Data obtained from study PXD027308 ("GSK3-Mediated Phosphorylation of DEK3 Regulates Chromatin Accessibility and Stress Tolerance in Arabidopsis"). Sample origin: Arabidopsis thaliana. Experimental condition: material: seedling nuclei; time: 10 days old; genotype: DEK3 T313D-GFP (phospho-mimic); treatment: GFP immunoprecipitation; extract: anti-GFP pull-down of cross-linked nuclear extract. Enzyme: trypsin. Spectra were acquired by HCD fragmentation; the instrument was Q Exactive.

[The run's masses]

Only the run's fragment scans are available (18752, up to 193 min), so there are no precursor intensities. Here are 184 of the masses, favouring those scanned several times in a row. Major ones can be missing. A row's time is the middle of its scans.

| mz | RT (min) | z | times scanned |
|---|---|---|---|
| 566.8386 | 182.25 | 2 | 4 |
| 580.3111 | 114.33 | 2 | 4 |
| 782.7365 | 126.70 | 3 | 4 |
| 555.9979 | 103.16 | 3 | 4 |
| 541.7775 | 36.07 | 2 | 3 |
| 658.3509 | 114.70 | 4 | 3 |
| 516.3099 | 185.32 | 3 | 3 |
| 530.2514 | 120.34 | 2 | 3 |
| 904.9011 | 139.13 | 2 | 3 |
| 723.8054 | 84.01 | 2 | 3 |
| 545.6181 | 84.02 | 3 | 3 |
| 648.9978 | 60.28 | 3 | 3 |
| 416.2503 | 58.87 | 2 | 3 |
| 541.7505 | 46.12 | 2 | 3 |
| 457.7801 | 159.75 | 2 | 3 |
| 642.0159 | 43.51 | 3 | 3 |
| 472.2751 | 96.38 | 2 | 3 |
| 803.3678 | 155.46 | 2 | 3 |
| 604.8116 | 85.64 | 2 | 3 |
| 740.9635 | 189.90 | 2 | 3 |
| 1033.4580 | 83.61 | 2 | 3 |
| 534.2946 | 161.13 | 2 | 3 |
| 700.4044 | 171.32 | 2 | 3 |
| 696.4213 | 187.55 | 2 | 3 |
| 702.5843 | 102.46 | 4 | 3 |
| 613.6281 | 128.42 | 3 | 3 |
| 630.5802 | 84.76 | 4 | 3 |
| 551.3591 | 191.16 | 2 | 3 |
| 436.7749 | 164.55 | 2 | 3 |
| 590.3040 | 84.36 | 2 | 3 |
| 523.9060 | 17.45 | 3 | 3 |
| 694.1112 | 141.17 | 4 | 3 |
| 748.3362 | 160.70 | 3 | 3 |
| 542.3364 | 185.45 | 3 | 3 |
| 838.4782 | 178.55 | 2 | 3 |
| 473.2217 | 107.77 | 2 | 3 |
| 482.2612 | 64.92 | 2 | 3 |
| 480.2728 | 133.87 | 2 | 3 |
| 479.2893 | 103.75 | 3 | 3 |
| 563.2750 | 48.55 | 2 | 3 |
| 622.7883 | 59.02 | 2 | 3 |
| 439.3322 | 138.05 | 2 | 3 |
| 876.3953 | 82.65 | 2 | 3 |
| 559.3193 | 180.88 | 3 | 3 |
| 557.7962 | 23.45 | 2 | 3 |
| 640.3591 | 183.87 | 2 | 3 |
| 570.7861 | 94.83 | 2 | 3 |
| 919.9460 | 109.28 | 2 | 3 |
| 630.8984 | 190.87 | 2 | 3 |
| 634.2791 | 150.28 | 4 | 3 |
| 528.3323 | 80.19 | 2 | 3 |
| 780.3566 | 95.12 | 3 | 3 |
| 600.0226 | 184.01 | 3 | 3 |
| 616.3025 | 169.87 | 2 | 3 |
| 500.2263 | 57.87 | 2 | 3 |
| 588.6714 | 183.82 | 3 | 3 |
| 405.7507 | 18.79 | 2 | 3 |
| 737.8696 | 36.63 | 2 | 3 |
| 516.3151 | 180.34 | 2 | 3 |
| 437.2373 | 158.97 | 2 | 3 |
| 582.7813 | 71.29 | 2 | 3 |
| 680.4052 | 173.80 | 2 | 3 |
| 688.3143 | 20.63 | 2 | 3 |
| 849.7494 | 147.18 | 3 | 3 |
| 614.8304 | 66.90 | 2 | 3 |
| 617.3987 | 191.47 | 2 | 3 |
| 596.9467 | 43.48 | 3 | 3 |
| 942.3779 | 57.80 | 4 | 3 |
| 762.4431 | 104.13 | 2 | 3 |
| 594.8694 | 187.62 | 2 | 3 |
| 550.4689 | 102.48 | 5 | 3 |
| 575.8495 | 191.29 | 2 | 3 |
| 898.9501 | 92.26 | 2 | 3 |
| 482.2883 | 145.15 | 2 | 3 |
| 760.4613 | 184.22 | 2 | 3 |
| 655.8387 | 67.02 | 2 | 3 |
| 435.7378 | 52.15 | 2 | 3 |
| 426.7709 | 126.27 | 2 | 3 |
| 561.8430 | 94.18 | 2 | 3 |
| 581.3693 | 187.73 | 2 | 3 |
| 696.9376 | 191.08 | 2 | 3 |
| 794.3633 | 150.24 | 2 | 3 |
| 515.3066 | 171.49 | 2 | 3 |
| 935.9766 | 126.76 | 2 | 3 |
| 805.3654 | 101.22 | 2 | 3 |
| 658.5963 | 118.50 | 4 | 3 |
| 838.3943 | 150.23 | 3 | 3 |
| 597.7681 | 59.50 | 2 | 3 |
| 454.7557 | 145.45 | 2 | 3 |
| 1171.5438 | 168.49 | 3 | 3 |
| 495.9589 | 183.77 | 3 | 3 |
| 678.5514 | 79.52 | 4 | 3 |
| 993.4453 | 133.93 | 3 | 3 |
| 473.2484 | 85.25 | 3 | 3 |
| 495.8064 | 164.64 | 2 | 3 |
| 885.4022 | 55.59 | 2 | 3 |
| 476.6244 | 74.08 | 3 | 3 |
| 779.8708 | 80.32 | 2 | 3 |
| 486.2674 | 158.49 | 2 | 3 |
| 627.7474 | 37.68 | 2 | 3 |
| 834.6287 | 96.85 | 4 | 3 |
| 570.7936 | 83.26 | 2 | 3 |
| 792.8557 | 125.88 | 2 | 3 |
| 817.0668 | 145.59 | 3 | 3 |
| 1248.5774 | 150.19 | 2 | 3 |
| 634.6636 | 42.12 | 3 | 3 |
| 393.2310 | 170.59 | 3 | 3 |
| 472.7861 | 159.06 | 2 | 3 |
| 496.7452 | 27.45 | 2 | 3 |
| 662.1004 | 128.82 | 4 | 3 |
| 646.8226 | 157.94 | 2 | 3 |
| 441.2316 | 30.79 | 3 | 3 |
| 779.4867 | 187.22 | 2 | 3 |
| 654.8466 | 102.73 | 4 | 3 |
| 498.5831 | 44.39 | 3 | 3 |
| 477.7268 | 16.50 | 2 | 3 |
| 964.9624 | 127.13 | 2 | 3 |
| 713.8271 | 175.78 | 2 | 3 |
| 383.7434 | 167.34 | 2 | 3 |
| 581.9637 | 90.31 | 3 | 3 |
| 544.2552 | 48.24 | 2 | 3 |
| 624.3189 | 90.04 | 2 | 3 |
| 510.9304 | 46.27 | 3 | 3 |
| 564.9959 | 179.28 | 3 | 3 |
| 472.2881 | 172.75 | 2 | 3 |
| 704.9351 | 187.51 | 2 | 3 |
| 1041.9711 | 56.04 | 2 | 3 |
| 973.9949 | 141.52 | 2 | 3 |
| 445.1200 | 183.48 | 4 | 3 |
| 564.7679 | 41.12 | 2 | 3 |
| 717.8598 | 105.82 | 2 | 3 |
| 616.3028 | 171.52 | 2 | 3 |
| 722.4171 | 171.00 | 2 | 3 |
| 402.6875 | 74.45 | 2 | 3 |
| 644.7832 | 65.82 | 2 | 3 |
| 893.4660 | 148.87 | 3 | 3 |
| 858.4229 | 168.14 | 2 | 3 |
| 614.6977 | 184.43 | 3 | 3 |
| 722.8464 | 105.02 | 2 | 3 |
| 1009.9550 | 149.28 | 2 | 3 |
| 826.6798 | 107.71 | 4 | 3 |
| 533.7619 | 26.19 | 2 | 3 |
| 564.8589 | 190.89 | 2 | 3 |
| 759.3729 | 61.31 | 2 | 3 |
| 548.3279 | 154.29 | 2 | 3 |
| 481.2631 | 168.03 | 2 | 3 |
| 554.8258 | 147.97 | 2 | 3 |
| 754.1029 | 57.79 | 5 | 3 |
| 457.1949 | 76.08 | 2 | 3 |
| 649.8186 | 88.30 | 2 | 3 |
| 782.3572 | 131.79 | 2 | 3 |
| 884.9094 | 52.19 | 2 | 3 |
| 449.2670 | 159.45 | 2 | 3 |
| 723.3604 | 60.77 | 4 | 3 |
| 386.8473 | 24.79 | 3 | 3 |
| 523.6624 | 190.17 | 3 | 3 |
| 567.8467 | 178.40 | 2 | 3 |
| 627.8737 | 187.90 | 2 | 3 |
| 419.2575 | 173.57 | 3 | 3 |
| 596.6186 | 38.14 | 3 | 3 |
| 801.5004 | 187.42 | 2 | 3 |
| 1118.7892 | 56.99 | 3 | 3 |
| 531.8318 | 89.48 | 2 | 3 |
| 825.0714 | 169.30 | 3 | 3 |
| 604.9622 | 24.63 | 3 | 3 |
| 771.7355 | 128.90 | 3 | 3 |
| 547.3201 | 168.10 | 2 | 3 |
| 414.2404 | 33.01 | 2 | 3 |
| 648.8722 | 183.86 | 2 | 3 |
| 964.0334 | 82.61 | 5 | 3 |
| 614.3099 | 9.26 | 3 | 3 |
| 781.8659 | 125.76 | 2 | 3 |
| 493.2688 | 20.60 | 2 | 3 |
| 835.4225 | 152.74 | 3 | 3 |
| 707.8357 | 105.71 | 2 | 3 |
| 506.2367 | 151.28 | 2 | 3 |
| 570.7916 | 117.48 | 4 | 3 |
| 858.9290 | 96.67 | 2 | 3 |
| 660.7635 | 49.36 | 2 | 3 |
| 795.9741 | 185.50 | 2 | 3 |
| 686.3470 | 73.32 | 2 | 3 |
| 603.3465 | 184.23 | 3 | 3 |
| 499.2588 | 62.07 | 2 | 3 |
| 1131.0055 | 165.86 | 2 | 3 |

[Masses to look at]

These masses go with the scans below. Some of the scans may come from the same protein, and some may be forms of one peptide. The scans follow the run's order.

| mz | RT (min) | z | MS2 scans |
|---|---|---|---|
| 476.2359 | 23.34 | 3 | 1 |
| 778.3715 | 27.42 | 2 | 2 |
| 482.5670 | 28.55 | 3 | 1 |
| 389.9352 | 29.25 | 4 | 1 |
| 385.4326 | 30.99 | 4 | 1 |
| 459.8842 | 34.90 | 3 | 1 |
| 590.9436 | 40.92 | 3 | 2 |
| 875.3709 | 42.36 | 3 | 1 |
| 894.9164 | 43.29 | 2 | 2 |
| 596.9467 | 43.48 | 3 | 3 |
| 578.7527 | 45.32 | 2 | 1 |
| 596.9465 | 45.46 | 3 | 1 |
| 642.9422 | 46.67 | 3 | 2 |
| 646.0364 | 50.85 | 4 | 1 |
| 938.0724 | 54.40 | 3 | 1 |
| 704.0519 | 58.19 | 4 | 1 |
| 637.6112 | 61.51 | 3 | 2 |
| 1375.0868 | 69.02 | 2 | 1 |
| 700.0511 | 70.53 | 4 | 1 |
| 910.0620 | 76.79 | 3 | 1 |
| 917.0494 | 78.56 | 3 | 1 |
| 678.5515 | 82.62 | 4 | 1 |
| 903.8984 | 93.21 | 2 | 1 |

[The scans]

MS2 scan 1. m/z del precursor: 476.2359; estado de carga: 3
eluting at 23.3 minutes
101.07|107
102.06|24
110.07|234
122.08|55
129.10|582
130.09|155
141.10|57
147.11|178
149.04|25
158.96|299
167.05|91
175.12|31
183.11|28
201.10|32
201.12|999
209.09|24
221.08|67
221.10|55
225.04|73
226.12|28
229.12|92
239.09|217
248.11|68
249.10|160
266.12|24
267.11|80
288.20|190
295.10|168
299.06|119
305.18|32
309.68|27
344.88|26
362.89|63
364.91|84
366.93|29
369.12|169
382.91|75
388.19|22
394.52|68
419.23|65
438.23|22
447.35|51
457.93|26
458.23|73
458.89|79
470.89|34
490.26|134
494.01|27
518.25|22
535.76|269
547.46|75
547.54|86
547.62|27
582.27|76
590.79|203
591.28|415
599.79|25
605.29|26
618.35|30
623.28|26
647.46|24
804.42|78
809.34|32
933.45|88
Assigned peaks: {"imm. Q": 101.07, "imm. E": 102.06, "imm. H": 110.07, "y1-H2O+": 129.10, "y1-NH3+": 130.09, "y1+": 147.11, "a2+": 201.12, "b2+": 229.12, "internal HE-H2O": 249.10, "internal QH": 266.12, "internal HE": 267.11, "y3+": 305.18, "y6++": 309.68, "y4+": 419.23, "y9-H2O++": 458.23, "y5+": 490.26, "y10++": 535.76, "y11-H2O++": 590.79, "y11-NH3++": 591.28, "y11++": 599.79, "y6+": 618.35, "b5+": 623.28, "y8+": 804.42, "b7+": 809.34, "y9+": 933.45}
Possible identities: {"DIQHEADKANGTK": 0.99}

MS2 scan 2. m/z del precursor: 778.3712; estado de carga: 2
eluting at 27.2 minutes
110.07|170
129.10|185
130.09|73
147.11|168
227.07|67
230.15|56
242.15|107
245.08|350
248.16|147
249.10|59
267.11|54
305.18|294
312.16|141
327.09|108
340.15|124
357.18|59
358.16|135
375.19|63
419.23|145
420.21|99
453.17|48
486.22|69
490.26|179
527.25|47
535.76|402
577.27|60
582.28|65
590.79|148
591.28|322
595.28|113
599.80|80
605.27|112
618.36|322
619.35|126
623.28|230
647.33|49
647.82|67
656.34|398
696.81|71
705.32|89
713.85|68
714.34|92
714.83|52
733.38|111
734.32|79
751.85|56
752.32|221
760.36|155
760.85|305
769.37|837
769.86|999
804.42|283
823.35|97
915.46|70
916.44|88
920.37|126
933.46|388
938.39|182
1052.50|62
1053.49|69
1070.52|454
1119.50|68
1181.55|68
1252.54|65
Relative to scan 1, this peptide measures about 129.04 Da heavier. Shared peaks include scan 1's y3+, y4+, y5+, y6+, y8+, y9+, y10++ and y11++. Moved by the same mass: scan 1's b2+ to 358.16 (b3+ here), b5+ to 752.32 (b6+ here), b7+ to 938.39 (b8+ here).
Assigned peaks: {"imm. H": 110.07, "y1-H2O+": 129.10, "y1-NH3+": 130.09, "y1+": 147.11, "b2-H2O+": 227.07, "y2-H2O+": 230.15, "internal IQ": 242.15, "b2+": 245.08, "y2+": 248.16, "internal HE-H2O": 249.10, "internal HE": 267.11, "y3+": 305.18, "b3-H2O+": 340.15, "internal DIQ": 357.18, "b3+": 358.16, "y4+": 419.23, "internal HEAD": 453.17, "b4+": 486.22, "y5+": 490.26, "y10-NH3++": 527.25, "y10++": 535.76, "y11-H2O++": 590.79, "y11-NH3++": 591.28, "a5+": 595.28, "y11++": 599.80, "b5-H2O+": 605.27, "y6+": 618.36, "b5+": 623.28, "y12-H2O++": 647.33, "y12-NH3++": 647.82, "y12++": 656.34, "b13-NH3++": 696.81, "b13++": 705.32, "y13++": 713.85, "y7+": 733.38, "b6-H2O+": 734.32, "b6+": 752.32, "p-H2O++": 769.37, "p-NH3++": 769.86, "y8+": 804.42, "b7+": 823.35, "y9-H2O+": 915.46, "y9-NH3+": 916.44, "b8-H2O+": 920.37, "y9+": 933.46, "b8+": 938.39, "y10-H2O+": 1052.50, "y10-NH3+": 1053.49, "y10+": 1070.52, "b10-H2O+": 1119.50, "y11-NH3+": 1181.55}
Possible identities: {"EDIQHEADKANGTK": 0.99}

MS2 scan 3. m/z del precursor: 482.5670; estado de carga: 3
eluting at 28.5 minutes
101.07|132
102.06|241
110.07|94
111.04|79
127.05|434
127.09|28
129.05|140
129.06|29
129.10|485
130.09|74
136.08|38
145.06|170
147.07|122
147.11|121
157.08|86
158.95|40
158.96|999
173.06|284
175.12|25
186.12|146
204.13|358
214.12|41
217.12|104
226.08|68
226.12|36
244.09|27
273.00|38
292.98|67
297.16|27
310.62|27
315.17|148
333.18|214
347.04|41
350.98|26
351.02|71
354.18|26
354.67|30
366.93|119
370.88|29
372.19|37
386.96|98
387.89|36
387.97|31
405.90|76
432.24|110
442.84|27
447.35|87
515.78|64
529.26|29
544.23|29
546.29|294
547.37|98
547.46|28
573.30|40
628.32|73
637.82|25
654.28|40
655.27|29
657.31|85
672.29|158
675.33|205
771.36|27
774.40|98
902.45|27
Assigned peaks: {"imm. Q": 101.07, "imm. E": 102.06, "y1-H2O+": 129.10, "y1-NH3+": 130.09, "a2+": 145.06, "y1+": 147.11, "b2+": 173.06, "y2-H2O+": 186.12, "y2+": 204.13, "y3-H2O+": 315.17, "y3+": 333.18, "internal ENK-H2O": 354.18, "internal ENK": 372.19, "y4+": 432.24, "y9++": 515.78, "y5-NH3+": 529.26, "b5+": 544.23, "y5+": 546.29, "y11-H2O++": 628.32, "b6-H2O+": 654.28, "b6-NH3+": 655.27, "y6-H2O+": 657.31, "b6+": 672.29, "y6+": 675.33, "b7+": 771.36, "y7+": 774.40, "y8+": 902.45}
Possible identities: {"GDENKQVENVEGK": 0.99}

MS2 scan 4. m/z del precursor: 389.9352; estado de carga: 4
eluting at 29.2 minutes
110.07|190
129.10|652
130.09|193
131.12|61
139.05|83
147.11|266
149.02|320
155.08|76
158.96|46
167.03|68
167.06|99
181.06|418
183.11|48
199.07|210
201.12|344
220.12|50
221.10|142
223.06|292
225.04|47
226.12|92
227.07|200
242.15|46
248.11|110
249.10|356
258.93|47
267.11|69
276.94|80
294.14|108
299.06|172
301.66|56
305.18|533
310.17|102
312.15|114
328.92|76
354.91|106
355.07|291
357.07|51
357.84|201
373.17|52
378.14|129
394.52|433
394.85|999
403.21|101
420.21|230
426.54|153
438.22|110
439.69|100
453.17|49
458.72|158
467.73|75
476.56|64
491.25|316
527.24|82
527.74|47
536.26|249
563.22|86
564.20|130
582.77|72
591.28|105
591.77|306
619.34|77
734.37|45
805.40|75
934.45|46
Compared with scan 2, this peptide measures about 0.98 Da heavier. Recurring here: that scan's y1+ and y3+. Shifted by that mass: scan 2's y4+ to 420.21, y5+ to 491.25, y6+ to 619.34, y7+ to 734.37, y8+ to 805.40.
Assigned peaks: {"imm. H": 110.07, "y1-H2O+": 129.10, "y1-NH3+": 130.09, "y1+": 147.11, "b2-H2O+": 227.07, "y6-NH3++": 301.66, "y3+": 305.18, "y6++": 310.17, "y9+++": 312.15, "y12++++": 328.92, "y10+++": 357.84, "y8++": 403.21, "y4+": 420.21, "y12+++": 438.22, "y9-H2O++": 458.72, "y9++": 467.73, "y13+++": 476.56, "y5+": 491.25, "y10++": 536.26, "y11-H2O++": 591.28, "y11-NH3++": 591.77, "y6+": 619.34, "y7+": 734.37, "y8+": 805.40, "y9+": 934.45}
Possible identities: {"EDIQHEADKAN(+0.98)GTK": 0.99}

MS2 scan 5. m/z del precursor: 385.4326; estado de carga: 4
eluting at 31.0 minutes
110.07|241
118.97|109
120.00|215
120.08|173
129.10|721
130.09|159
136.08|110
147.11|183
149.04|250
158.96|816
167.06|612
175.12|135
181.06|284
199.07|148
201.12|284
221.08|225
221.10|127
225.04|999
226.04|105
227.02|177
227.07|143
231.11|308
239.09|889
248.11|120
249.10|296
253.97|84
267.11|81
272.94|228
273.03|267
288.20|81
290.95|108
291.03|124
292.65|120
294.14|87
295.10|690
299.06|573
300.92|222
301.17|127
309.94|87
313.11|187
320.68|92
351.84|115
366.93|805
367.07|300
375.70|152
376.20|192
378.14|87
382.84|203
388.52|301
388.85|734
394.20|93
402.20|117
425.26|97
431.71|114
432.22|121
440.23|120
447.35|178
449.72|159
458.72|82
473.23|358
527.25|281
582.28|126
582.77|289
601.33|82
Against scan 2, the neutral mass is about 17.03 Da lighter. Shared peaks include scan 2's y1+. Shifted by that mass, divided by the ion's charge: that scan's y4+ to 402.20, y5+ to 473.23, y6+ to 601.33, y10++ to 527.25.
Assigned peaks: {"imm. H": 110.07, "y1-H2O+": 129.10, "y1-NH3+": 130.09, "y1+": 147.11, "b2-H2O+": 227.07, "y6-NH3++": 292.65, "y6++": 301.17, "y10+++": 351.84, "y8++": 394.20, "y4+": 402.20, "y12+++": 432.22, "y9-H2O++": 449.72, "y9++": 458.72, "y5+": 473.23, "y10++": 527.25, "y11-H2O++": 582.28, "y11-NH3++": 582.77, "y6+": 601.33}
Possible identities: {"EDIQHEADKAN(-17.03)GTK": 0.70}

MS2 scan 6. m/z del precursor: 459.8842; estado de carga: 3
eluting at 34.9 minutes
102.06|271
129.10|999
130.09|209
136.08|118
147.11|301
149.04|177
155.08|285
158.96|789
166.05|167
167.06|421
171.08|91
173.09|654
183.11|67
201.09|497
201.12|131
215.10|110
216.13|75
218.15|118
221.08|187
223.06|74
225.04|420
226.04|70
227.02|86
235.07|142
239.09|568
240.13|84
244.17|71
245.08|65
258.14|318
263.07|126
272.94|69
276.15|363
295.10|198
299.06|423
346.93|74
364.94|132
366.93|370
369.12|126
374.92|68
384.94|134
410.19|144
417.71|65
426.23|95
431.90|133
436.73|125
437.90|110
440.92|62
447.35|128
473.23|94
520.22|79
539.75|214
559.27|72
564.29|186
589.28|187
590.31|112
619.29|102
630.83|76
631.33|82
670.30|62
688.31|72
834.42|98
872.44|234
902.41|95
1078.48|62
Assigned peaks: {"imm. E": 102.06, "y1-H2O+": 129.10, "y1-NH3+": 130.09, "y1+": 147.11, "a2+": 173.09, "b2+": 201.09, "y2-H2O+": 258.14, "y2+": 276.15, "y7++": 417.71, "y8-H2O++": 473.23, "y4+": 520.22, "y9++": 539.75, "y10++": 589.28, "y5+": 619.29, "y7+": 834.42, "y9+": 1078.48}
Possible identities: {"AEVDESKVEDEK": 0.99}

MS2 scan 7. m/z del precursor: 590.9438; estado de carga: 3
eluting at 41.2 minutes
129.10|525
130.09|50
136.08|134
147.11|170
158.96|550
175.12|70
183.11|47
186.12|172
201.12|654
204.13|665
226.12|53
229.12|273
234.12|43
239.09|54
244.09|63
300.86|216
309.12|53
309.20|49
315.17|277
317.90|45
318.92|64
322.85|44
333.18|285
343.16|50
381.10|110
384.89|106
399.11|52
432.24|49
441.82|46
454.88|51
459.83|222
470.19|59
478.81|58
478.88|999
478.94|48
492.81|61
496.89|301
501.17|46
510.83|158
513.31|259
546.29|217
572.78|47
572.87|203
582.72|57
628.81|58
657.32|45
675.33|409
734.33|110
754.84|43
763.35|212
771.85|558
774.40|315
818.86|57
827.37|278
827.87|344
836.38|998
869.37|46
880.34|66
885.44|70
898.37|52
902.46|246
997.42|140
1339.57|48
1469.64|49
Relative to scan 3, this peptide measures about 325.13 Da heavier. The peaks in common include that scan's y1+, y2+, y3+, y4+, y5+, y6+, y7+ and y8+. Shifted by that mass: scan 3's b5+ to 869.37 (b8+ here), b6+ to 997.42 (b9+ here).
Assigned peaks: {"y1-H2O+": 129.10, "y1-NH3+": 130.09, "y1+": 147.11, "y2-H2O+": 186.12, "a2+": 201.12, "y2+": 204.13, "internal N(-17.03)K": 226.12, "b2+": 229.12, "internal EN": 244.09, "a3+": 315.17, "y3+": 333.18, "b3+": 343.16, "internal GDEN(-17.03)": 399.11, "y4+": 432.24, "internal DEN(-17.03)K": 470.19, "y5+": 546.29, "y11++": 628.81, "y6-H2O+": 657.32, "y6+": 675.33, "y14-NH3++": 763.35, "y14++": 771.85, "y7+": 774.40, "y15-H2O++": 827.37, "y15-NH3++": 827.87, "y15++": 836.38, "b8+": 869.37, "y8-NH3+": 885.44, "y8+": 902.46, "b9+": 997.42, "b12+": 1339.57}
Possible identities: {"VENGDEN(-17.03)KQVENVEGK": 0.70}

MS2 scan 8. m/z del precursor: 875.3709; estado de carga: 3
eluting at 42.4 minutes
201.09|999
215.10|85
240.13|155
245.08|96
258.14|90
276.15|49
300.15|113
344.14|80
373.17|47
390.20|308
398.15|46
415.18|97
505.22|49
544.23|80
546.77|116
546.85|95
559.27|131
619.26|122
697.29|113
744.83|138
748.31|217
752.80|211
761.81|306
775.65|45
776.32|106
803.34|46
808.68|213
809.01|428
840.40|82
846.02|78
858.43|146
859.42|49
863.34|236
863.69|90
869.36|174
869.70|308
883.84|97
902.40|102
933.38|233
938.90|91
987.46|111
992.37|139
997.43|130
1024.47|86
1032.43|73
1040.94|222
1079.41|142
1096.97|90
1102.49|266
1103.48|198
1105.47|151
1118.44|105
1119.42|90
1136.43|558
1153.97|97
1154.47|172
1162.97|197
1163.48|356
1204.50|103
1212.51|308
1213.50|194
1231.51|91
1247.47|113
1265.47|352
Against scan 6, this peptide measures about 1246.46 Da heavier. Shared peaks include that scan's b2+ and y2+. Shifted by that mass, divided by the ion's charge: scan 6's y7++ to 1040.94 (y18++ here), y9++ to 1162.97 (y20++ here), y10++ to 1212.51 (y21++ here).
Assigned peaks: {"b2+": 201.09, "internal VD": 215.10, "internal DE": 245.08, "y2-H2O+": 258.14, "y2+": 276.15, "b3+": 300.15, "internal EVD": 344.14, "y3-NH3+": 373.17, "y3+": 390.20, "b4+": 415.18, "y4+": 505.22, "b5+": 544.23, "y5+": 619.26, "y12++": 697.29, "b13++": 744.83, "y6+": 748.31, "y13-H2O++": 752.80, "y13++": 761.81, "y20+++": 775.65, "y21+++": 808.68, "y21+++ isotope": 809.01, "b8-H2O+": 840.40, "b8+": 858.43, "y7+": 863.34, "p-H2O+++": 869.36, "p-NH3+++": 869.70, "y15++": 883.84, "y16++": 933.38, "b17++": 938.90, "b9+": 987.46, "y8+": 992.37, "y17++": 997.43, "y18-NH3++": 1032.43, "y18++": 1040.94, "y9+": 1079.41, "b10+": 1102.49, "y19++": 1105.47, "y10+": 1136.43, "y20-H2O++": 1153.97, "y20-NH3++": 1154.47, "y20++": 1162.97, "y21++": 1212.51, "b11+": 1231.51, "y11-H2O+": 1247.47, "y11+": 1265.47}
Possible identities: {"AEVDESKVEDEKEGSEDENDNEK": 0.99}

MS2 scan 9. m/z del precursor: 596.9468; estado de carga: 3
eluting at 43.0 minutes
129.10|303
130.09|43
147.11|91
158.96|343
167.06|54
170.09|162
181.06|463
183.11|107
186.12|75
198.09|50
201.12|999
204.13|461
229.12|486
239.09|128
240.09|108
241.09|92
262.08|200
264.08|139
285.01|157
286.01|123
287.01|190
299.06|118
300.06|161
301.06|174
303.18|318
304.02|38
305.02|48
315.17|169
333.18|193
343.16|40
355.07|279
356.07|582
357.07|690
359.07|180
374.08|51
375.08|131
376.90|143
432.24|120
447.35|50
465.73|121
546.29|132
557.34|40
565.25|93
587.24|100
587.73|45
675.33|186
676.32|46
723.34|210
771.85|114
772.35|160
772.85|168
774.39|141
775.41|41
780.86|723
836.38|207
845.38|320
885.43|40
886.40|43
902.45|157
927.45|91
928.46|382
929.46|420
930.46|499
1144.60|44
Relative to scan 3, the neutral mass is about 343.14 Da heavier. The peaks in common include scan 3's y1+, y2+, y3+, y4+, y5+, y6+, y7+ and y8+.
Assigned peaks: {"y1-H2O+": 129.10, "y1-NH3+": 130.09, "y1+": 147.11, "y2-H2O+": 186.12, "a2+": 201.12, "y2+": 204.13, "b2+": 229.12, "y3-H2O+": 315.17, "y3+": 333.18, "internal VEN": 343.16, "y4+": 432.24, "y5+": 546.29, "y6+": 675.33, "y13++": 723.34, "y14-H2O++": 771.85, "y14-NH3++": 772.35, "y14-NH3++ isotope": 772.85, "y7+": 774.39, "y14++": 780.86, "y15-H2O++": 836.38, "y15++": 845.38, "y8-NH3+": 885.43, "y8+": 902.45, "y10+": 1144.60}
Possible identities: {"VEN(+0.98)GDENKQVENVEGK": 0.98}

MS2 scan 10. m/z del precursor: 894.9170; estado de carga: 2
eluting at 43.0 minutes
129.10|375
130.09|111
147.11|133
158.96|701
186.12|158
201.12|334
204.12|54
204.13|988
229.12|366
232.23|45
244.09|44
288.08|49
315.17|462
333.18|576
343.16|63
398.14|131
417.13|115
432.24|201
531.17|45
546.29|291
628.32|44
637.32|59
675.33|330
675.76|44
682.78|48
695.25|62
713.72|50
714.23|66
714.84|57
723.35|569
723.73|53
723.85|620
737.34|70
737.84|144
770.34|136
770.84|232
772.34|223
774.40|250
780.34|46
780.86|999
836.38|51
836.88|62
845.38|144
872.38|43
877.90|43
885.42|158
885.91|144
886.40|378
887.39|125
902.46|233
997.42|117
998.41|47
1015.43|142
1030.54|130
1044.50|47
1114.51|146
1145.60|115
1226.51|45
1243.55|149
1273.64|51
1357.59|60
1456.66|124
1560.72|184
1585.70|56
The same neutral mass as scan 9, in a different charge state and at about the same time. The peaks in common include scan 9's y4+, y5+, y6+, y7+, y8+, y13++, y14++ and y15++.
Assigned peaks: {"y1-H2O+": 129.10, "y1-NH3+": 130.09, "y1+": 147.11, "y2-H2O+": 186.12, "a2+": 201.12, "y2+": 204.13, "b2+": 229.12, "internal EN": 244.09, "internal N(+0.98)GD": 288.08, "y3-H2O+": 315.17, "y3+": 333.18, "internal VEN": 343.16, "internal EN(+0.98)GD": 417.13, "y4+": 432.24, "y5+": 546.29, "y11-H2O++": 628.32, "y11++": 637.32, "y6+": 675.33, "y13-NH3++": 714.84, "y13++": 723.35, "y13++ isotope": 723.85, "y14-NH3++": 772.34, "y7+": 774.40, "y14++": 780.86, "y15-H2O++": 836.38, "y15-NH3++": 836.88, "y15++": 845.38, "p-H2O++": 885.91, "p-NH3++": 886.40, "y8+": 902.46, "b9-H2O+": 997.42, "b9-NH3+": 998.41, "b9+": 1015.43, "y9+": 1030.54, "b10+": 1114.51, "b11-NH3+": 1226.51, "b11+": 1243.55, "y11+": 1273.64, "b12+": 1357.59, "b13+": 1456.66, "y14+": 1560.72, "b14+": 1585.70}
Possible identities: {"VEN(+0.98)GDENKQVENVEGK": 0.95}

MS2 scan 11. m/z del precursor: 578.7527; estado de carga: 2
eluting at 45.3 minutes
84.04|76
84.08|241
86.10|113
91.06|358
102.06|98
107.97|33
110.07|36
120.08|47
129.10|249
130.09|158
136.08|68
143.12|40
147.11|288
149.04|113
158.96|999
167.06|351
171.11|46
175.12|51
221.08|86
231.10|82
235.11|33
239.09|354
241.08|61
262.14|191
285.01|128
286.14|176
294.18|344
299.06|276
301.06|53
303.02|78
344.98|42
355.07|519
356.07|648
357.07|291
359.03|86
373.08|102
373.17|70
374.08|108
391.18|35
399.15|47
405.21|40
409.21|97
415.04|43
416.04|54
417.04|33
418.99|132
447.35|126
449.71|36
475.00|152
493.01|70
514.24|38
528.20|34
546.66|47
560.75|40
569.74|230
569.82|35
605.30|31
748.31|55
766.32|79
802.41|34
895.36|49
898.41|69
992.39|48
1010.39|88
Assigned peaks: {"imm. E-H2O": 84.04, "imm. K-NH3": 84.08, "imm. L/I": 86.10, "a1+": 102.06, "y1-H2O+": 129.10, "y1-NH3+": 130.09, "y1+": 147.11, "a2+": 231.10, "b2-H2O+": 241.08, "y2+": 262.14, "y3-H2O+": 373.17, "y3+": 391.18, "b4-H2O+": 399.15, "y8++": 449.71, "y9++": 514.24, "y4+": 528.20, "p-H2O++": 569.74, "b7-H2O+": 748.31, "b7+": 766.32, "b8+": 895.36, "y8+": 898.41, "b9-H2O+": 992.39, "b9+": 1010.39}
Possible identities: {"EEGTLVDEDK, carrying a sodium ion in place of a proton (+21.982 Da) at an undetermined site": 0.90}

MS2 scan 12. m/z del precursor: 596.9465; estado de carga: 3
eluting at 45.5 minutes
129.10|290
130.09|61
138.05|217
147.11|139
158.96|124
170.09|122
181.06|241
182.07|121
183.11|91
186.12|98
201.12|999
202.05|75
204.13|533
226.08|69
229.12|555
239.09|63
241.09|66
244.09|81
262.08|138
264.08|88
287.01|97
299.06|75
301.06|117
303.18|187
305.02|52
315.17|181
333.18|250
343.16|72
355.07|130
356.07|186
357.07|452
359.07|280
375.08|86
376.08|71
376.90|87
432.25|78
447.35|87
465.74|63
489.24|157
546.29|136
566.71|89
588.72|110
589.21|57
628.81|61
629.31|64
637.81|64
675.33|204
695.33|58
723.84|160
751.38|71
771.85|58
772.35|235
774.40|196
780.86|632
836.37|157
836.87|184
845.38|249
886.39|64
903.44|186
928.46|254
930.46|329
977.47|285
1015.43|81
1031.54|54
The same precursor as scan 9, but 2 min later. A modification may sit on another residue here, which would move the fragments between the two sites. Shared peaks include scan 9's y2+, y3+, y4+, y5+, y6+, y7+, y14++ and y15++.
Assigned peaks: {"y1-H2O+": 129.10, "y1-NH3+": 130.09, "y1+": 147.11, "y2-H2O+": 186.12, "a2+": 201.12, "y2+": 204.13, "internal EN-H2O": 226.08, "b2+": 229.12, "internal EN": 244.09, "a3+": 315.17, "y3+": 333.18, "b3+": 343.16, "y4+": 432.25, "y5+": 546.29, "y11-H2O++": 628.81, "y11-H2O++ isotope": 629.31, "y11++": 637.81, "y6+": 675.33, "y12++": 695.33, "y13++": 723.84, "y14-H2O++": 771.85, "y14-NH3++": 772.35, "y7+": 774.40, "y14++": 780.86, "y15-H2O++": 836.37, "y15-NH3++": 836.87, "y15++": 845.38, "b8+": 886.39, "y8+": 903.44, "b9+": 1015.43, "y9+": 1031.54}
Possible identities: {"VENGDENKQ(+0.98)VENVEGK": 0.99}

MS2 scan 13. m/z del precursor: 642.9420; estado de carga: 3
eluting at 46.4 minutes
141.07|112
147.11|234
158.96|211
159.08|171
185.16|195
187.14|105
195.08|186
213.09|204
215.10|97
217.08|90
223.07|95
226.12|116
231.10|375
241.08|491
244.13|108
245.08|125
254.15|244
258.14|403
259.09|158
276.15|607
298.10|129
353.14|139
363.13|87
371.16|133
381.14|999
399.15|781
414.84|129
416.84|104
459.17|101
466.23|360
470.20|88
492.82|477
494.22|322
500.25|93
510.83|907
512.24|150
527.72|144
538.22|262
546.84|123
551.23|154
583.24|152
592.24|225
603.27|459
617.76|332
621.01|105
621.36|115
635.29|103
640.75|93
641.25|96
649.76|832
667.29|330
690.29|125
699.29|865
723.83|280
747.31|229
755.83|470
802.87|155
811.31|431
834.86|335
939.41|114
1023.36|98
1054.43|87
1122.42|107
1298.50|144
Against scan 11, the neutral mass is about 770.31 Da heavier. The peaks in common include scan 11's y1+. Shifted by that mass, divided by the ion's charge: that scan's y4+ to 1298.50 (y11+ here), y8++ to 834.86 (y15++ here).
Assigned peaks: {"internal GT-H2O": 141.07, "y1+": 147.11, "internal GT": 159.08, "internal VD": 215.10, "internal TD": 217.08, "a2+": 231.10, "b2-H2O+": 241.08, "internal DK": 244.13, "internal DE": 245.08, "y2-H2O+": 258.14, "b2+": 259.09, "y2+": 276.15, "b3-H2O+": 298.10, "b4-H2O+": 399.15, "internal VDED": 459.17, "y8++": 470.20, "b5-H2O+": 512.24, "y9++": 527.72, "y4+": 538.22, "y10-H2O++": 583.24, "y10++": 592.24, "y11-CH4SO++": 617.76, "y11-H2O++": 640.75, "y11-NH3++": 641.25, "y11++": 649.76, "y12-CH4SO++": 667.29, "y12-H2O++": 690.29, "y12++": 699.29, "y13-CH4SO++": 723.83, "y13-NH3++": 747.31, "y13++": 755.83, "y15-CH4SO++": 802.87, "y7+": 811.31, "y15++": 834.86, "y8+": 939.41, "y9+": 1054.43, "y11+": 1298.50}
Possible identities: {"EEGTLVDEDKGTDM(+15.99)DEK": 0.99}

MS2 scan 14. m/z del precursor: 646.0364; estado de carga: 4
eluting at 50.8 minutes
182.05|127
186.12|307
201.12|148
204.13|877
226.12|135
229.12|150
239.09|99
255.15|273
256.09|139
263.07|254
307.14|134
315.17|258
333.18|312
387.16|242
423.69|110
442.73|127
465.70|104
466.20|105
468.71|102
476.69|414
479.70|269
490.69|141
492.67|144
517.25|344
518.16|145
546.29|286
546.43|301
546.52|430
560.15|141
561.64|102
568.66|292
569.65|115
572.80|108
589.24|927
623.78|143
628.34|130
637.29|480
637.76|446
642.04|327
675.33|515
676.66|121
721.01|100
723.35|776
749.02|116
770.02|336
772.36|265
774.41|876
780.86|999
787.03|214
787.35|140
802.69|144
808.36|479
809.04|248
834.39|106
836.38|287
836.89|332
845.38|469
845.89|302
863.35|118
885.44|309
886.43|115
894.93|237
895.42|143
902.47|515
Compared with scan 10, the neutral mass is about 792.30 Da heavier. The peaks in common include that scan's y3+, y5+, y6+, y7+, y8+, y13++, y14++ and y15++.
Assigned peaks: {"y2-H2O+": 186.12, "internal VE-CO": 201.12, "y2+": 204.13, "internal VE": 229.12, "b3-H2O+": 256.09, "internal DM(+15.99)": 263.07, "y3-H2O+": 315.17, "y3+": 333.18, "y8-H2O++": 442.73, "b5-H2O+": 518.16, "y5+": 546.29, "y10++": 572.80, "y6+": 675.33, "y19+++": 721.01, "y13++": 723.35, "y20+++": 770.02, "y14-NH3++": 772.36, "y7+": 774.41, "y14++": 780.86, "y21+++": 808.36, "y15-H2O++": 836.38, "y15-H2O++ isotope": 836.89, "y15++": 845.38, "y8-NH3+": 885.44, "y16++": 894.93, "y8+": 902.47}
Possible identities: {"GTDM(+15.99)DEKVEN(+0.98)GDENKQVENVEGK": 0.98}

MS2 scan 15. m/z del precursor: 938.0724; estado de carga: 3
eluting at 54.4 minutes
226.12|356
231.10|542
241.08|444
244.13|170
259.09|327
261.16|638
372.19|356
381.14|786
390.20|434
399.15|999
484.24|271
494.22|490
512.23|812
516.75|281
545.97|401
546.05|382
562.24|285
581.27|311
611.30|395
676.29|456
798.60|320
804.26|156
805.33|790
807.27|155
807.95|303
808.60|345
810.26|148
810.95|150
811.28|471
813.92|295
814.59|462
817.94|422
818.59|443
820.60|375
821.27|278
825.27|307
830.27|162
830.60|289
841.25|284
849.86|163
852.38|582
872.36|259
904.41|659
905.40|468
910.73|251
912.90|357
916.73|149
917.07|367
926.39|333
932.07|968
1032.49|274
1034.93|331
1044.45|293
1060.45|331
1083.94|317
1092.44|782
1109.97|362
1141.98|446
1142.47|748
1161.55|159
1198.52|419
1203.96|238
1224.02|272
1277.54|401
Relative to scan 13, this peptide measures about 885.39 Da heavier. Recurring here: scan 13's b2+. Moved by the same mass, divided by the ion's charge: scan 13's y1+ to 1032.49 (y9+ here), y8++ to 912.90 (y16++ here), y10++ to 1034.93 (y18++ here), y11++ to 1092.44 (y19++ here), y12++ to 1141.98 (y20++ here).
Assigned peaks: {"a2+": 231.10, "b2-H2O+": 241.08, "y2-NH3+": 244.13, "b2+": 259.09, "y2+": 261.16, "y3-H2O+": 372.19, "y3+": 390.20, "b4-H2O+": 399.15, "b5-H2O+": 512.23, "y9++": 516.75, "y5+": 562.24, "y10++": 581.27, "b6-H2O+": 611.30, "y6+": 676.29, "y7+": 805.33, "y8+": 904.41, "y16++": 912.90, "p-H2O+++": 932.07, "y9+": 1032.49, "y18++": 1034.93, "b19-NH3++": 1060.45, "y19-NH3++": 1083.94, "y19++": 1092.44, "y20-CH4SO++": 1109.97, "y20++": 1141.98, "y20++ isotope": 1142.47, "y21++": 1198.52, "y23++": 1277.54}
Possible identities: {"EEGTLVDEDKGTDM(+15.99)DEKVENGDENK": 0.99}

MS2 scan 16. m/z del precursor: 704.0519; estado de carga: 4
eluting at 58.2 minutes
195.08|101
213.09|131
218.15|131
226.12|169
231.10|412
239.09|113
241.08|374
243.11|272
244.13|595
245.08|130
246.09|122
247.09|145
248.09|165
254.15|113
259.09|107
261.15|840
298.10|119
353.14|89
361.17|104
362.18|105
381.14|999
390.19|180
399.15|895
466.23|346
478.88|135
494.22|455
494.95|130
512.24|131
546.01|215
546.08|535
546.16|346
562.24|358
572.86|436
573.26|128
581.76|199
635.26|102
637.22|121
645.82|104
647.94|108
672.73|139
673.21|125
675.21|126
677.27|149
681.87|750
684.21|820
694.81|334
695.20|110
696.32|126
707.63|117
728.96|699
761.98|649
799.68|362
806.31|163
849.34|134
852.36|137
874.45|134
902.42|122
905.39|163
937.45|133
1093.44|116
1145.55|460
Relative to scan 15, the neutral mass is about 0.98 Da heavier. The peaks in common include that scan's b2+, y2+, y3+ and y5+. Moved by the same mass, divided by the ion's charge: scan 15's y6+ to 677.27, y7+ to 806.31, y8+ to 905.39, y10++ to 581.76.
Assigned peaks: {"a2+": 231.10, "b2-H2O+": 241.08, "y2-NH3+": 244.13, "internal DE": 245.08, "b2+": 259.09, "y2+": 261.15, "b3-H2O+": 298.10, "y3+": 390.19, "b4-H2O+": 399.15, "b5-H2O+": 512.24, "y5+": 562.24, "y10++": 581.76, "y6+": 677.27, "y19+++": 728.96, "y20+++": 761.98, "y21+++": 799.68, "y7+": 806.31, "y15++": 849.34, "y23+++": 852.36, "y8+": 905.39}
Possible identities: {"EEGTLVDEDKGTDM(+15.99)DEKVEN(+0.98)GDENK": 0.99}

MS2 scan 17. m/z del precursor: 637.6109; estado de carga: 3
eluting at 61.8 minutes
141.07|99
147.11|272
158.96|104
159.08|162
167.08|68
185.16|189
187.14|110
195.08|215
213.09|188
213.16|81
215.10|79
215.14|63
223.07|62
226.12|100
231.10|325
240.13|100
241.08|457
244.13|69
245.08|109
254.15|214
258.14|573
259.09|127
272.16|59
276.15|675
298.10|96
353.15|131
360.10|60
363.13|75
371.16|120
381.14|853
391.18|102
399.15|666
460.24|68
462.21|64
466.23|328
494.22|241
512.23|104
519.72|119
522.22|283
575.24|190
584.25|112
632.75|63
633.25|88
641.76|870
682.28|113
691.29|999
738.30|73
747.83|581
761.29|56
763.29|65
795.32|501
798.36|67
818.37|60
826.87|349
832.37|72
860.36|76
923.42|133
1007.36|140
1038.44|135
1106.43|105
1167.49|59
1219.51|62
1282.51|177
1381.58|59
Relative to scan 13, the neutral mass is about 15.99 Da lighter. The peaks in common include scan 13's b2+, y1+ and y2+. Moved by the same mass, divided by the ion's charge: that scan's y4+ to 522.22, y7+ to 795.32, y8+ to 923.42, y8++ to 462.21, y9+ to 1038.44.
Assigned peaks: {"internal GT-H2O": 141.07, "y1+": 147.11, "internal GT": 159.08, "internal LV-CO": 185.16, "internal TL-CO": 187.14, "internal LV": 213.16, "internal VD": 215.10, "internal TL": 215.14, "a2+": 231.10, "b2-H2O+": 241.08, "internal DK": 244.13, "internal DE": 245.08, "internal GTL-H2O": 254.15, "y2-H2O+": 258.14, "b2+": 259.09, "internal GTL": 272.16, "y2+": 276.15, "b3-H2O+": 298.10, "internal DED": 360.10, "y3+": 391.18, "b4-H2O+": 399.15, "y8++": 462.21, "b5-H2O+": 512.23, "y9++": 519.72, "y4+": 522.22, "y10-H2O++": 575.24, "y10++": 584.25, "y11-H2O++": 632.75, "y11-NH3++": 633.25, "y11++": 641.76, "y12-H2O++": 682.28, "y12++": 691.29, "y6+": 738.30, "y13++": 747.83, "y7+": 795.32, "y14++": 798.36, "y15++": 826.87, "y8+": 923.42, "y9+": 1038.44, "y11+": 1282.51, "y12+": 1381.58}
Possible identities: {"EEGTLVDEDKGTDMDEK": 0.99}

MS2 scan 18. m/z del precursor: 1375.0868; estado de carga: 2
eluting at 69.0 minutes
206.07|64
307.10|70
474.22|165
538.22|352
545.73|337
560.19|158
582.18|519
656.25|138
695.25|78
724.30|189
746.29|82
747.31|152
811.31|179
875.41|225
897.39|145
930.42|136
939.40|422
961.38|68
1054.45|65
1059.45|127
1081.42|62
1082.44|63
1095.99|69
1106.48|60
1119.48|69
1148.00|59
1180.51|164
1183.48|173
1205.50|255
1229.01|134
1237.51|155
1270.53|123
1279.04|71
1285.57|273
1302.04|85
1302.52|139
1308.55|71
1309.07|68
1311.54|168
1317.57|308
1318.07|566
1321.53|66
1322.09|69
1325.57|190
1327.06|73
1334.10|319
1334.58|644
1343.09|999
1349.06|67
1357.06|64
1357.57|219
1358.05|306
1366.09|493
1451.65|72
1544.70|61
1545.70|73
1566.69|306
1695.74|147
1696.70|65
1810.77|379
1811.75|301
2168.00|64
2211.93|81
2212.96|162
Assigned peaks: {"y4-CH4SO+": 474.22, "y4+": 538.22, "b6+": 582.18, "b7+": 695.25, "y13-NH3++": 747.31, "y7+": 811.31, "y8-CH4SO+": 875.41, "y8+": 939.40, "y9+": 1054.45, "b10+": 1081.42, "b10+ isotope": 1082.44, "b21++": 1106.48, "y10-CH4SO+": 1119.48, "y10+": 1183.48, "b23-NH3++": 1229.01, "b23++": 1237.51, "b24++": 1302.04, "b13-H2O+": 1334.58, "p-CH4SO++": 1343.09, "p-H2O++": 1366.09, "b14+": 1451.65, "b15+": 1566.69, "b16+": 1695.74, "b17+": 1810.77, "y19+": 2168.00, "b21+": 2211.93}
Possible identities: {"DGNTGDIKEEGTLVDEDKGTDM(+15.99)DEK plus a sodium ion in place of a proton (+21.982 Da), site not determined": 0.40}

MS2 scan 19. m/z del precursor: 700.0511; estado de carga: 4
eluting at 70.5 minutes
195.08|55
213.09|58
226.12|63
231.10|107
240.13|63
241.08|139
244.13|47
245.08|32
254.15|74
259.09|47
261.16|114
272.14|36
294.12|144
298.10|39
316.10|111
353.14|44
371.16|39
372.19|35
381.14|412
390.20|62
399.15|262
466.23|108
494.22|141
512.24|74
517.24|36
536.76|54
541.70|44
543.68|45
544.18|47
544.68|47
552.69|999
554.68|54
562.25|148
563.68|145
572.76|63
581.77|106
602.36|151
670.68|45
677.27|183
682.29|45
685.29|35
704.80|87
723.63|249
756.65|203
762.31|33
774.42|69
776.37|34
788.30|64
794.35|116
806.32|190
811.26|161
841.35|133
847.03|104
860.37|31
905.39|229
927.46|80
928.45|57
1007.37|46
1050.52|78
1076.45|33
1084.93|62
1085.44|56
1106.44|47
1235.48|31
Against scan 16, the neutral mass is about 16.00 Da lighter. Shared peaks include that scan's b2+, y2+, y3+, y5+, y6+, y7+, y8+ and y10++. Shifted by that mass, divided by the ion's charge: scan 16's y15++ to 841.35, y19+++ to 723.63, y20+++ to 756.65, y21+++ to 794.35, y23+++ to 847.03.
Assigned peaks: {"a2+": 231.10, "b2-H2O+": 241.08, "y2-NH3+": 244.13, "internal DE": 245.08, "b2+": 259.09, "y2+": 261.16, "b3-H2O+": 298.10, "y3-H2O+": 372.19, "y3+": 390.20, "b4-H2O+": 399.15, "b5-H2O+": 512.24, "y9++": 517.24, "y5+": 562.25, "y10-H2O++": 572.76, "y10++": 581.77, "y6+": 677.27, "y18+++": 685.29, "y12++": 704.80, "y19+++": 723.63, "y20+++": 756.65, "y13++": 762.31, "y7-H2O+": 788.30, "y21+++": 794.35, "y7+": 806.32, "y15++": 841.35, "y23+++": 847.03, "y8+": 905.39}
Possible identities: {"EEGTLVDEDKGTDMDEKVEN(+0.98)GDENK": 0.99}

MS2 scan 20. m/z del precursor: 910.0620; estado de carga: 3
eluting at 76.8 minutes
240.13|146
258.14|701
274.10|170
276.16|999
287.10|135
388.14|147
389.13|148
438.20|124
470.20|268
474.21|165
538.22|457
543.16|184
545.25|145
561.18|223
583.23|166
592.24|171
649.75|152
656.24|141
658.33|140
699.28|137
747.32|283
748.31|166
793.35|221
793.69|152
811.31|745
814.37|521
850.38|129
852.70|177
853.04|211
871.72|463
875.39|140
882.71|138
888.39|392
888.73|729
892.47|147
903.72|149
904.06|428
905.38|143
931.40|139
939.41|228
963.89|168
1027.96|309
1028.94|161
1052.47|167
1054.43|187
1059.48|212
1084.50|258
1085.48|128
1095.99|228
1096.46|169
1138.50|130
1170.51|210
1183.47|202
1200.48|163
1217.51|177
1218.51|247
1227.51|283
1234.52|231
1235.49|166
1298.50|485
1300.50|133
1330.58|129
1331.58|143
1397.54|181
Against scan 13, the neutral mass is about 801.36 Da heavier. Shared peaks include that scan's y7+, y8+, y8++, y9+, y10++, y11+, y11++ and y12++.
Assigned peaks: {"y2-H2O+": 258.14, "internal GN(+0.98)T": 274.10, "y2+": 276.16, "b4+": 389.13, "y8++": 470.20, "y4+": 538.22, "b6-H2O+": 543.16, "b6+": 561.18, "y10-H2O++": 583.23, "y10++": 592.24, "y11++": 649.75, "b7-H2O+": 656.24, "y12++": 699.28, "y13-NH3++": 747.32, "y7+": 811.31, "y22+++": 814.37, "y24+++": 871.72, "p-CH4SO+++": 888.73, "p-H2O+++": 904.06, "b9+": 931.40, "y8+": 939.41, "y18++": 1027.96, "y9+": 1054.43, "y19++": 1084.50, "b21++": 1095.99, "y21++": 1170.51, "y10+": 1183.47, "b12-H2O+": 1200.48, "b12+": 1218.51, "y11+": 1298.50, "b13+": 1331.58}
Possible identities: {"DGN(+0.98)TGDIKEEGTLVDEDKGTDM(+15.99)DEK": 0.70}

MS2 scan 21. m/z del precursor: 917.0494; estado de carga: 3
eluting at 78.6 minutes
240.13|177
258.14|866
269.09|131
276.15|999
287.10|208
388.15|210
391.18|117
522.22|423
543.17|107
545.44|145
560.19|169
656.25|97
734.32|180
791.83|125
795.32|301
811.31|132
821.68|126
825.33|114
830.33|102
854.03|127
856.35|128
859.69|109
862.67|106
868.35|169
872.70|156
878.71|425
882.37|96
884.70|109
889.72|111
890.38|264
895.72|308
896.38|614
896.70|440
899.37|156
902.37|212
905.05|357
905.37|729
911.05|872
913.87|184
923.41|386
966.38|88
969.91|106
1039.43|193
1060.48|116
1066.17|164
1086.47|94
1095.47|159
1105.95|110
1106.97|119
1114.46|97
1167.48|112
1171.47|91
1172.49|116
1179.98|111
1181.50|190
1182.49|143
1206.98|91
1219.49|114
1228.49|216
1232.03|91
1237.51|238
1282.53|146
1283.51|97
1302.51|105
Assigned peaks: {"y2-H2O+": 258.14, "b3-H2O+": 269.09, "y2+": 276.15, "b3+": 287.10, "b4+": 388.15, "y3+": 391.18, "y4+": 522.22, "b6-NH3+": 543.17, "b6+": 560.19, "b7-NH3+": 656.25, "b14++": 734.32, "b15++": 791.83, "y7+": 795.32, "y22+++": 821.68, "b16++": 856.35, "y24+++": 878.71, "p-H2O+++": 911.05, "b17++": 913.87, "y8+": 923.41, "y17-NH3++": 966.38, "y19-H2O++": 1086.47, "y19++": 1095.47, "b21-NH3++": 1105.95, "b21++": 1114.46, "y10+": 1167.48, "b22-NH3++": 1171.47, "y21-H2O++": 1172.49, "b22++": 1179.98, "y21++": 1181.50, "b23-H2O++": 1228.49, "y22++": 1232.03, "b23++": 1237.51, "y11+": 1282.53}
Possible identities: {"DGNTGDIKEEGTLVDEDKGTDMDEK + a calcium ion in place of two protons (+37.947 Da) (site open)": 0.40}

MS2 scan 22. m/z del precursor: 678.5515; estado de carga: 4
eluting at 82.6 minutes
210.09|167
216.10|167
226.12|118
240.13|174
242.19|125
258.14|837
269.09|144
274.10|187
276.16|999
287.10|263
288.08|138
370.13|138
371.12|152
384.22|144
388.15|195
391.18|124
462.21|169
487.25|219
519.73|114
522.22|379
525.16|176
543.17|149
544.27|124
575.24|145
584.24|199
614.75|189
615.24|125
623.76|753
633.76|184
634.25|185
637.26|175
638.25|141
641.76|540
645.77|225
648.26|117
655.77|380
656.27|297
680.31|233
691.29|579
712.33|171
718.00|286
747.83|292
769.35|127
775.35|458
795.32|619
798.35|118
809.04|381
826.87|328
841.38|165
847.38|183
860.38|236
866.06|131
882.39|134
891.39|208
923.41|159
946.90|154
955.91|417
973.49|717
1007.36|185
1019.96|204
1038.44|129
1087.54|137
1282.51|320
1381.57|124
Compared with scan 17, the neutral mass is about 800.37 Da heavier. The peaks in common include that scan's y10++, y11+, y11++, y12+, y12++, y13++, y14++ and y15++.
Assigned peaks: {"internal NT": 216.10, "internal IK": 242.19, "y2-H2O+": 258.14, "b3-H2O+": 269.09, "internal TGD": 274.10, "y2+": 276.16, "b3+": 287.10, "b4-H2O+": 370.13, "b4-NH3+": 371.12, "b4+": 388.15, "y3+": 391.18, "y8++": 462.21, "y9++": 519.73, "y4+": 522.22, "b6-NH3+": 543.17, "y10-H2O++": 575.24, "y10++": 584.24, "y5+": 637.26, "y11++": 641.76, "y18+++": 680.31, "y12++": 691.29, "y19+++": 718.00, "y13++": 747.83, "y21+++": 775.35, "y7+": 795.32, "y14++": 798.35, "y22+++": 809.04, "y15++": 826.87, "y24+++": 866.06, "y16-H2O++": 882.39, "y16++": 891.39, "y8+": 923.41, "y17-H2O++": 946.90, "y17++": 955.91, "y18++": 1019.96, "y9+": 1038.44, "y11+": 1282.51, "y12+": 1381.57}
Possible identities: {"DGNTGDIKEEGTLVDEDKGTDMDEK": 0.99}

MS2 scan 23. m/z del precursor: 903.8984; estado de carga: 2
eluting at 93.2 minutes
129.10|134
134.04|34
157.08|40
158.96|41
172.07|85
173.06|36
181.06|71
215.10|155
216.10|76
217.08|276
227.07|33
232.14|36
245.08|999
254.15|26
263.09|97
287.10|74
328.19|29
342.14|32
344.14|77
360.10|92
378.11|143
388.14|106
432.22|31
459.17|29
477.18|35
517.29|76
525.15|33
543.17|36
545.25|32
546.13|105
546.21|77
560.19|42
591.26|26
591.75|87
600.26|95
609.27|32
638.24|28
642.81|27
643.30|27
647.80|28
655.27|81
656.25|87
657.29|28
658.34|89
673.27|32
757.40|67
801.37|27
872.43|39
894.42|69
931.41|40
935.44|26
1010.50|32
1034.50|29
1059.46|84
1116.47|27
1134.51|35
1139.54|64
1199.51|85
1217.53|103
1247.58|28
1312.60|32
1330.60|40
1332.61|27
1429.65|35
Compared with scan 22, the neutral mass is about 904.39 Da lighter. Shared peaks include scan 22's b3+ and b4+. Shifted by that mass: scan 22's y9+ to 134.04 (y1+ here), y11+ to 378.11 (y3+ here), y12+ to 477.18 (y4+ here).
Assigned peaks: {"y1+": 134.04, "internal GN": 172.07, "b2+": 173.06, "internal VD": 215.10, "internal NT": 216.10, "y2-H2O+": 245.08, "y2+": 263.09, "b3+": 287.10, "internal LVD": 328.19, "internal VDE": 344.14, "y3-H2O+": 360.10, "y3+": 378.11, "b4+": 388.14, "y4-H2O+": 459.17, "y4+": 477.18, "b6-NH3+": 543.17, "b6+": 560.19, "b12-H2O++": 600.26, "b12++": 609.27, "b7-H2O+": 655.27, "b7-NH3+": 656.25, "b13-NH3++": 657.29, "b7+": 673.27, "b8+": 801.37, "b10+": 1059.46, "b11+": 1116.47, "y10+": 1134.51, "b12-H2O+": 1199.51, "b12+": 1217.53, "y11+": 1247.58, "b13-H2O+": 1312.60, "b13+": 1330.60}
Possible identities: {"DGNTGDIKEEGTLVDED": 0.99}

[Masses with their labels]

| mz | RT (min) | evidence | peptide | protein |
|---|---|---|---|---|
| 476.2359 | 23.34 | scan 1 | DIQHEADKANGTK | DEK3 |
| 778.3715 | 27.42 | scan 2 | EDIQHEADKANGTK | DEK3 |
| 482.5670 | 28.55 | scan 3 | GDENKQVENVEGK | DEK3 |
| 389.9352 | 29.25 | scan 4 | EDIQHEADKAN(+0.98)GTK | DEK3 |
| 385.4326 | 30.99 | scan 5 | EDIQHEADKAN(-17.03)GTK (uncertain) | DEK3, if the peptide is right |
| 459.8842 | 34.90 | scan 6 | AEVDESKVEDEK | DEK3 |
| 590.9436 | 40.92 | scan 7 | VENGDEN(-17.03)KQVENVEGK (uncertain) | DEK3, if the peptide is right |
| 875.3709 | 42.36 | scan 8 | AEVDESKVEDEKEGSEDENDNEK | DEK3 |
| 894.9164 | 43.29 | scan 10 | VEN(+0.98)GDENKQVENVEGK | DEK3 |
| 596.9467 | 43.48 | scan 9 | VEN(+0.98)GDENKQVENVEGK | DEK3 |
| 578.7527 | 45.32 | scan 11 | EEGTLVDEDK, carrying a sodium ion in place of a proton (+21.982 Da) at an undetermined site | DEK3 |
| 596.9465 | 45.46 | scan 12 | VENGDENKQ(+0.98)VENVEGK | DEK3 |
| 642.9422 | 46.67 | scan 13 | EEGTLVDEDKGTDM(+15.99)DEK | DEK3 |
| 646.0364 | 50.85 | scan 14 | GTDM(+15.99)DEKVEN(+0.98)GDENKQVENVEGK | DEK3 |
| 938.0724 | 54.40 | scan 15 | EEGTLVDEDKGTDM(+15.99)DEKVENGDENK | DEK3 |
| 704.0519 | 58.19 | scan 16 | EEGTLVDEDKGTDM(+15.99)DEKVEN(+0.98)GDENK | DEK3 |
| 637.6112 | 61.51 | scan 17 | EEGTLVDEDKGTDMDEK | DEK3 |
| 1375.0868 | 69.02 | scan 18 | DGNTGDIKEEGTLVDEDKGTDM(+15.99)DEK and a sodium ion in place of a proton (+21.982 Da), position not fixed by the fragments (only a guess) | DEK3, if the peptide is right |
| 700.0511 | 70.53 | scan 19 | EEGTLVDEDKGTDMDEKVEN(+0.98)GDENK | DEK3 |
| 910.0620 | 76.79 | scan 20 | DGN(+0.98)TGDIKEEGTLVDEDKGTDM(+15.99)DEK (uncertain) | DEK3, if the peptide is right |
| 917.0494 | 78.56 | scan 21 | DGNTGDIKEEGTLVDEDKGTDMDEK + a calcium ion in place of two protons (+37.947 Da) (site open) (only a guess) | DEK3, if the peptide is right |
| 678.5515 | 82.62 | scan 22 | DGNTGDIKEEGTLVDEDKGTDMDEK | DEK3 |
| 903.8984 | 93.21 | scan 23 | DGNTGDIKEEGTLVDED | DEK3 |

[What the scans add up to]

- Scans 1, 2, 3, 4, 6, 8, 9, 10, 11, 12, 13, 14, 15, 16, 17, 19, 22 and 23: 12 peptides of DEK domain-containing chromatin-associated protein 3 (DEK3, Q9SUA1). These scans cover residues 161-215 and 233-255 of its 763 residues. Scans 5, 7, 18, 20 and 21 may belong here too.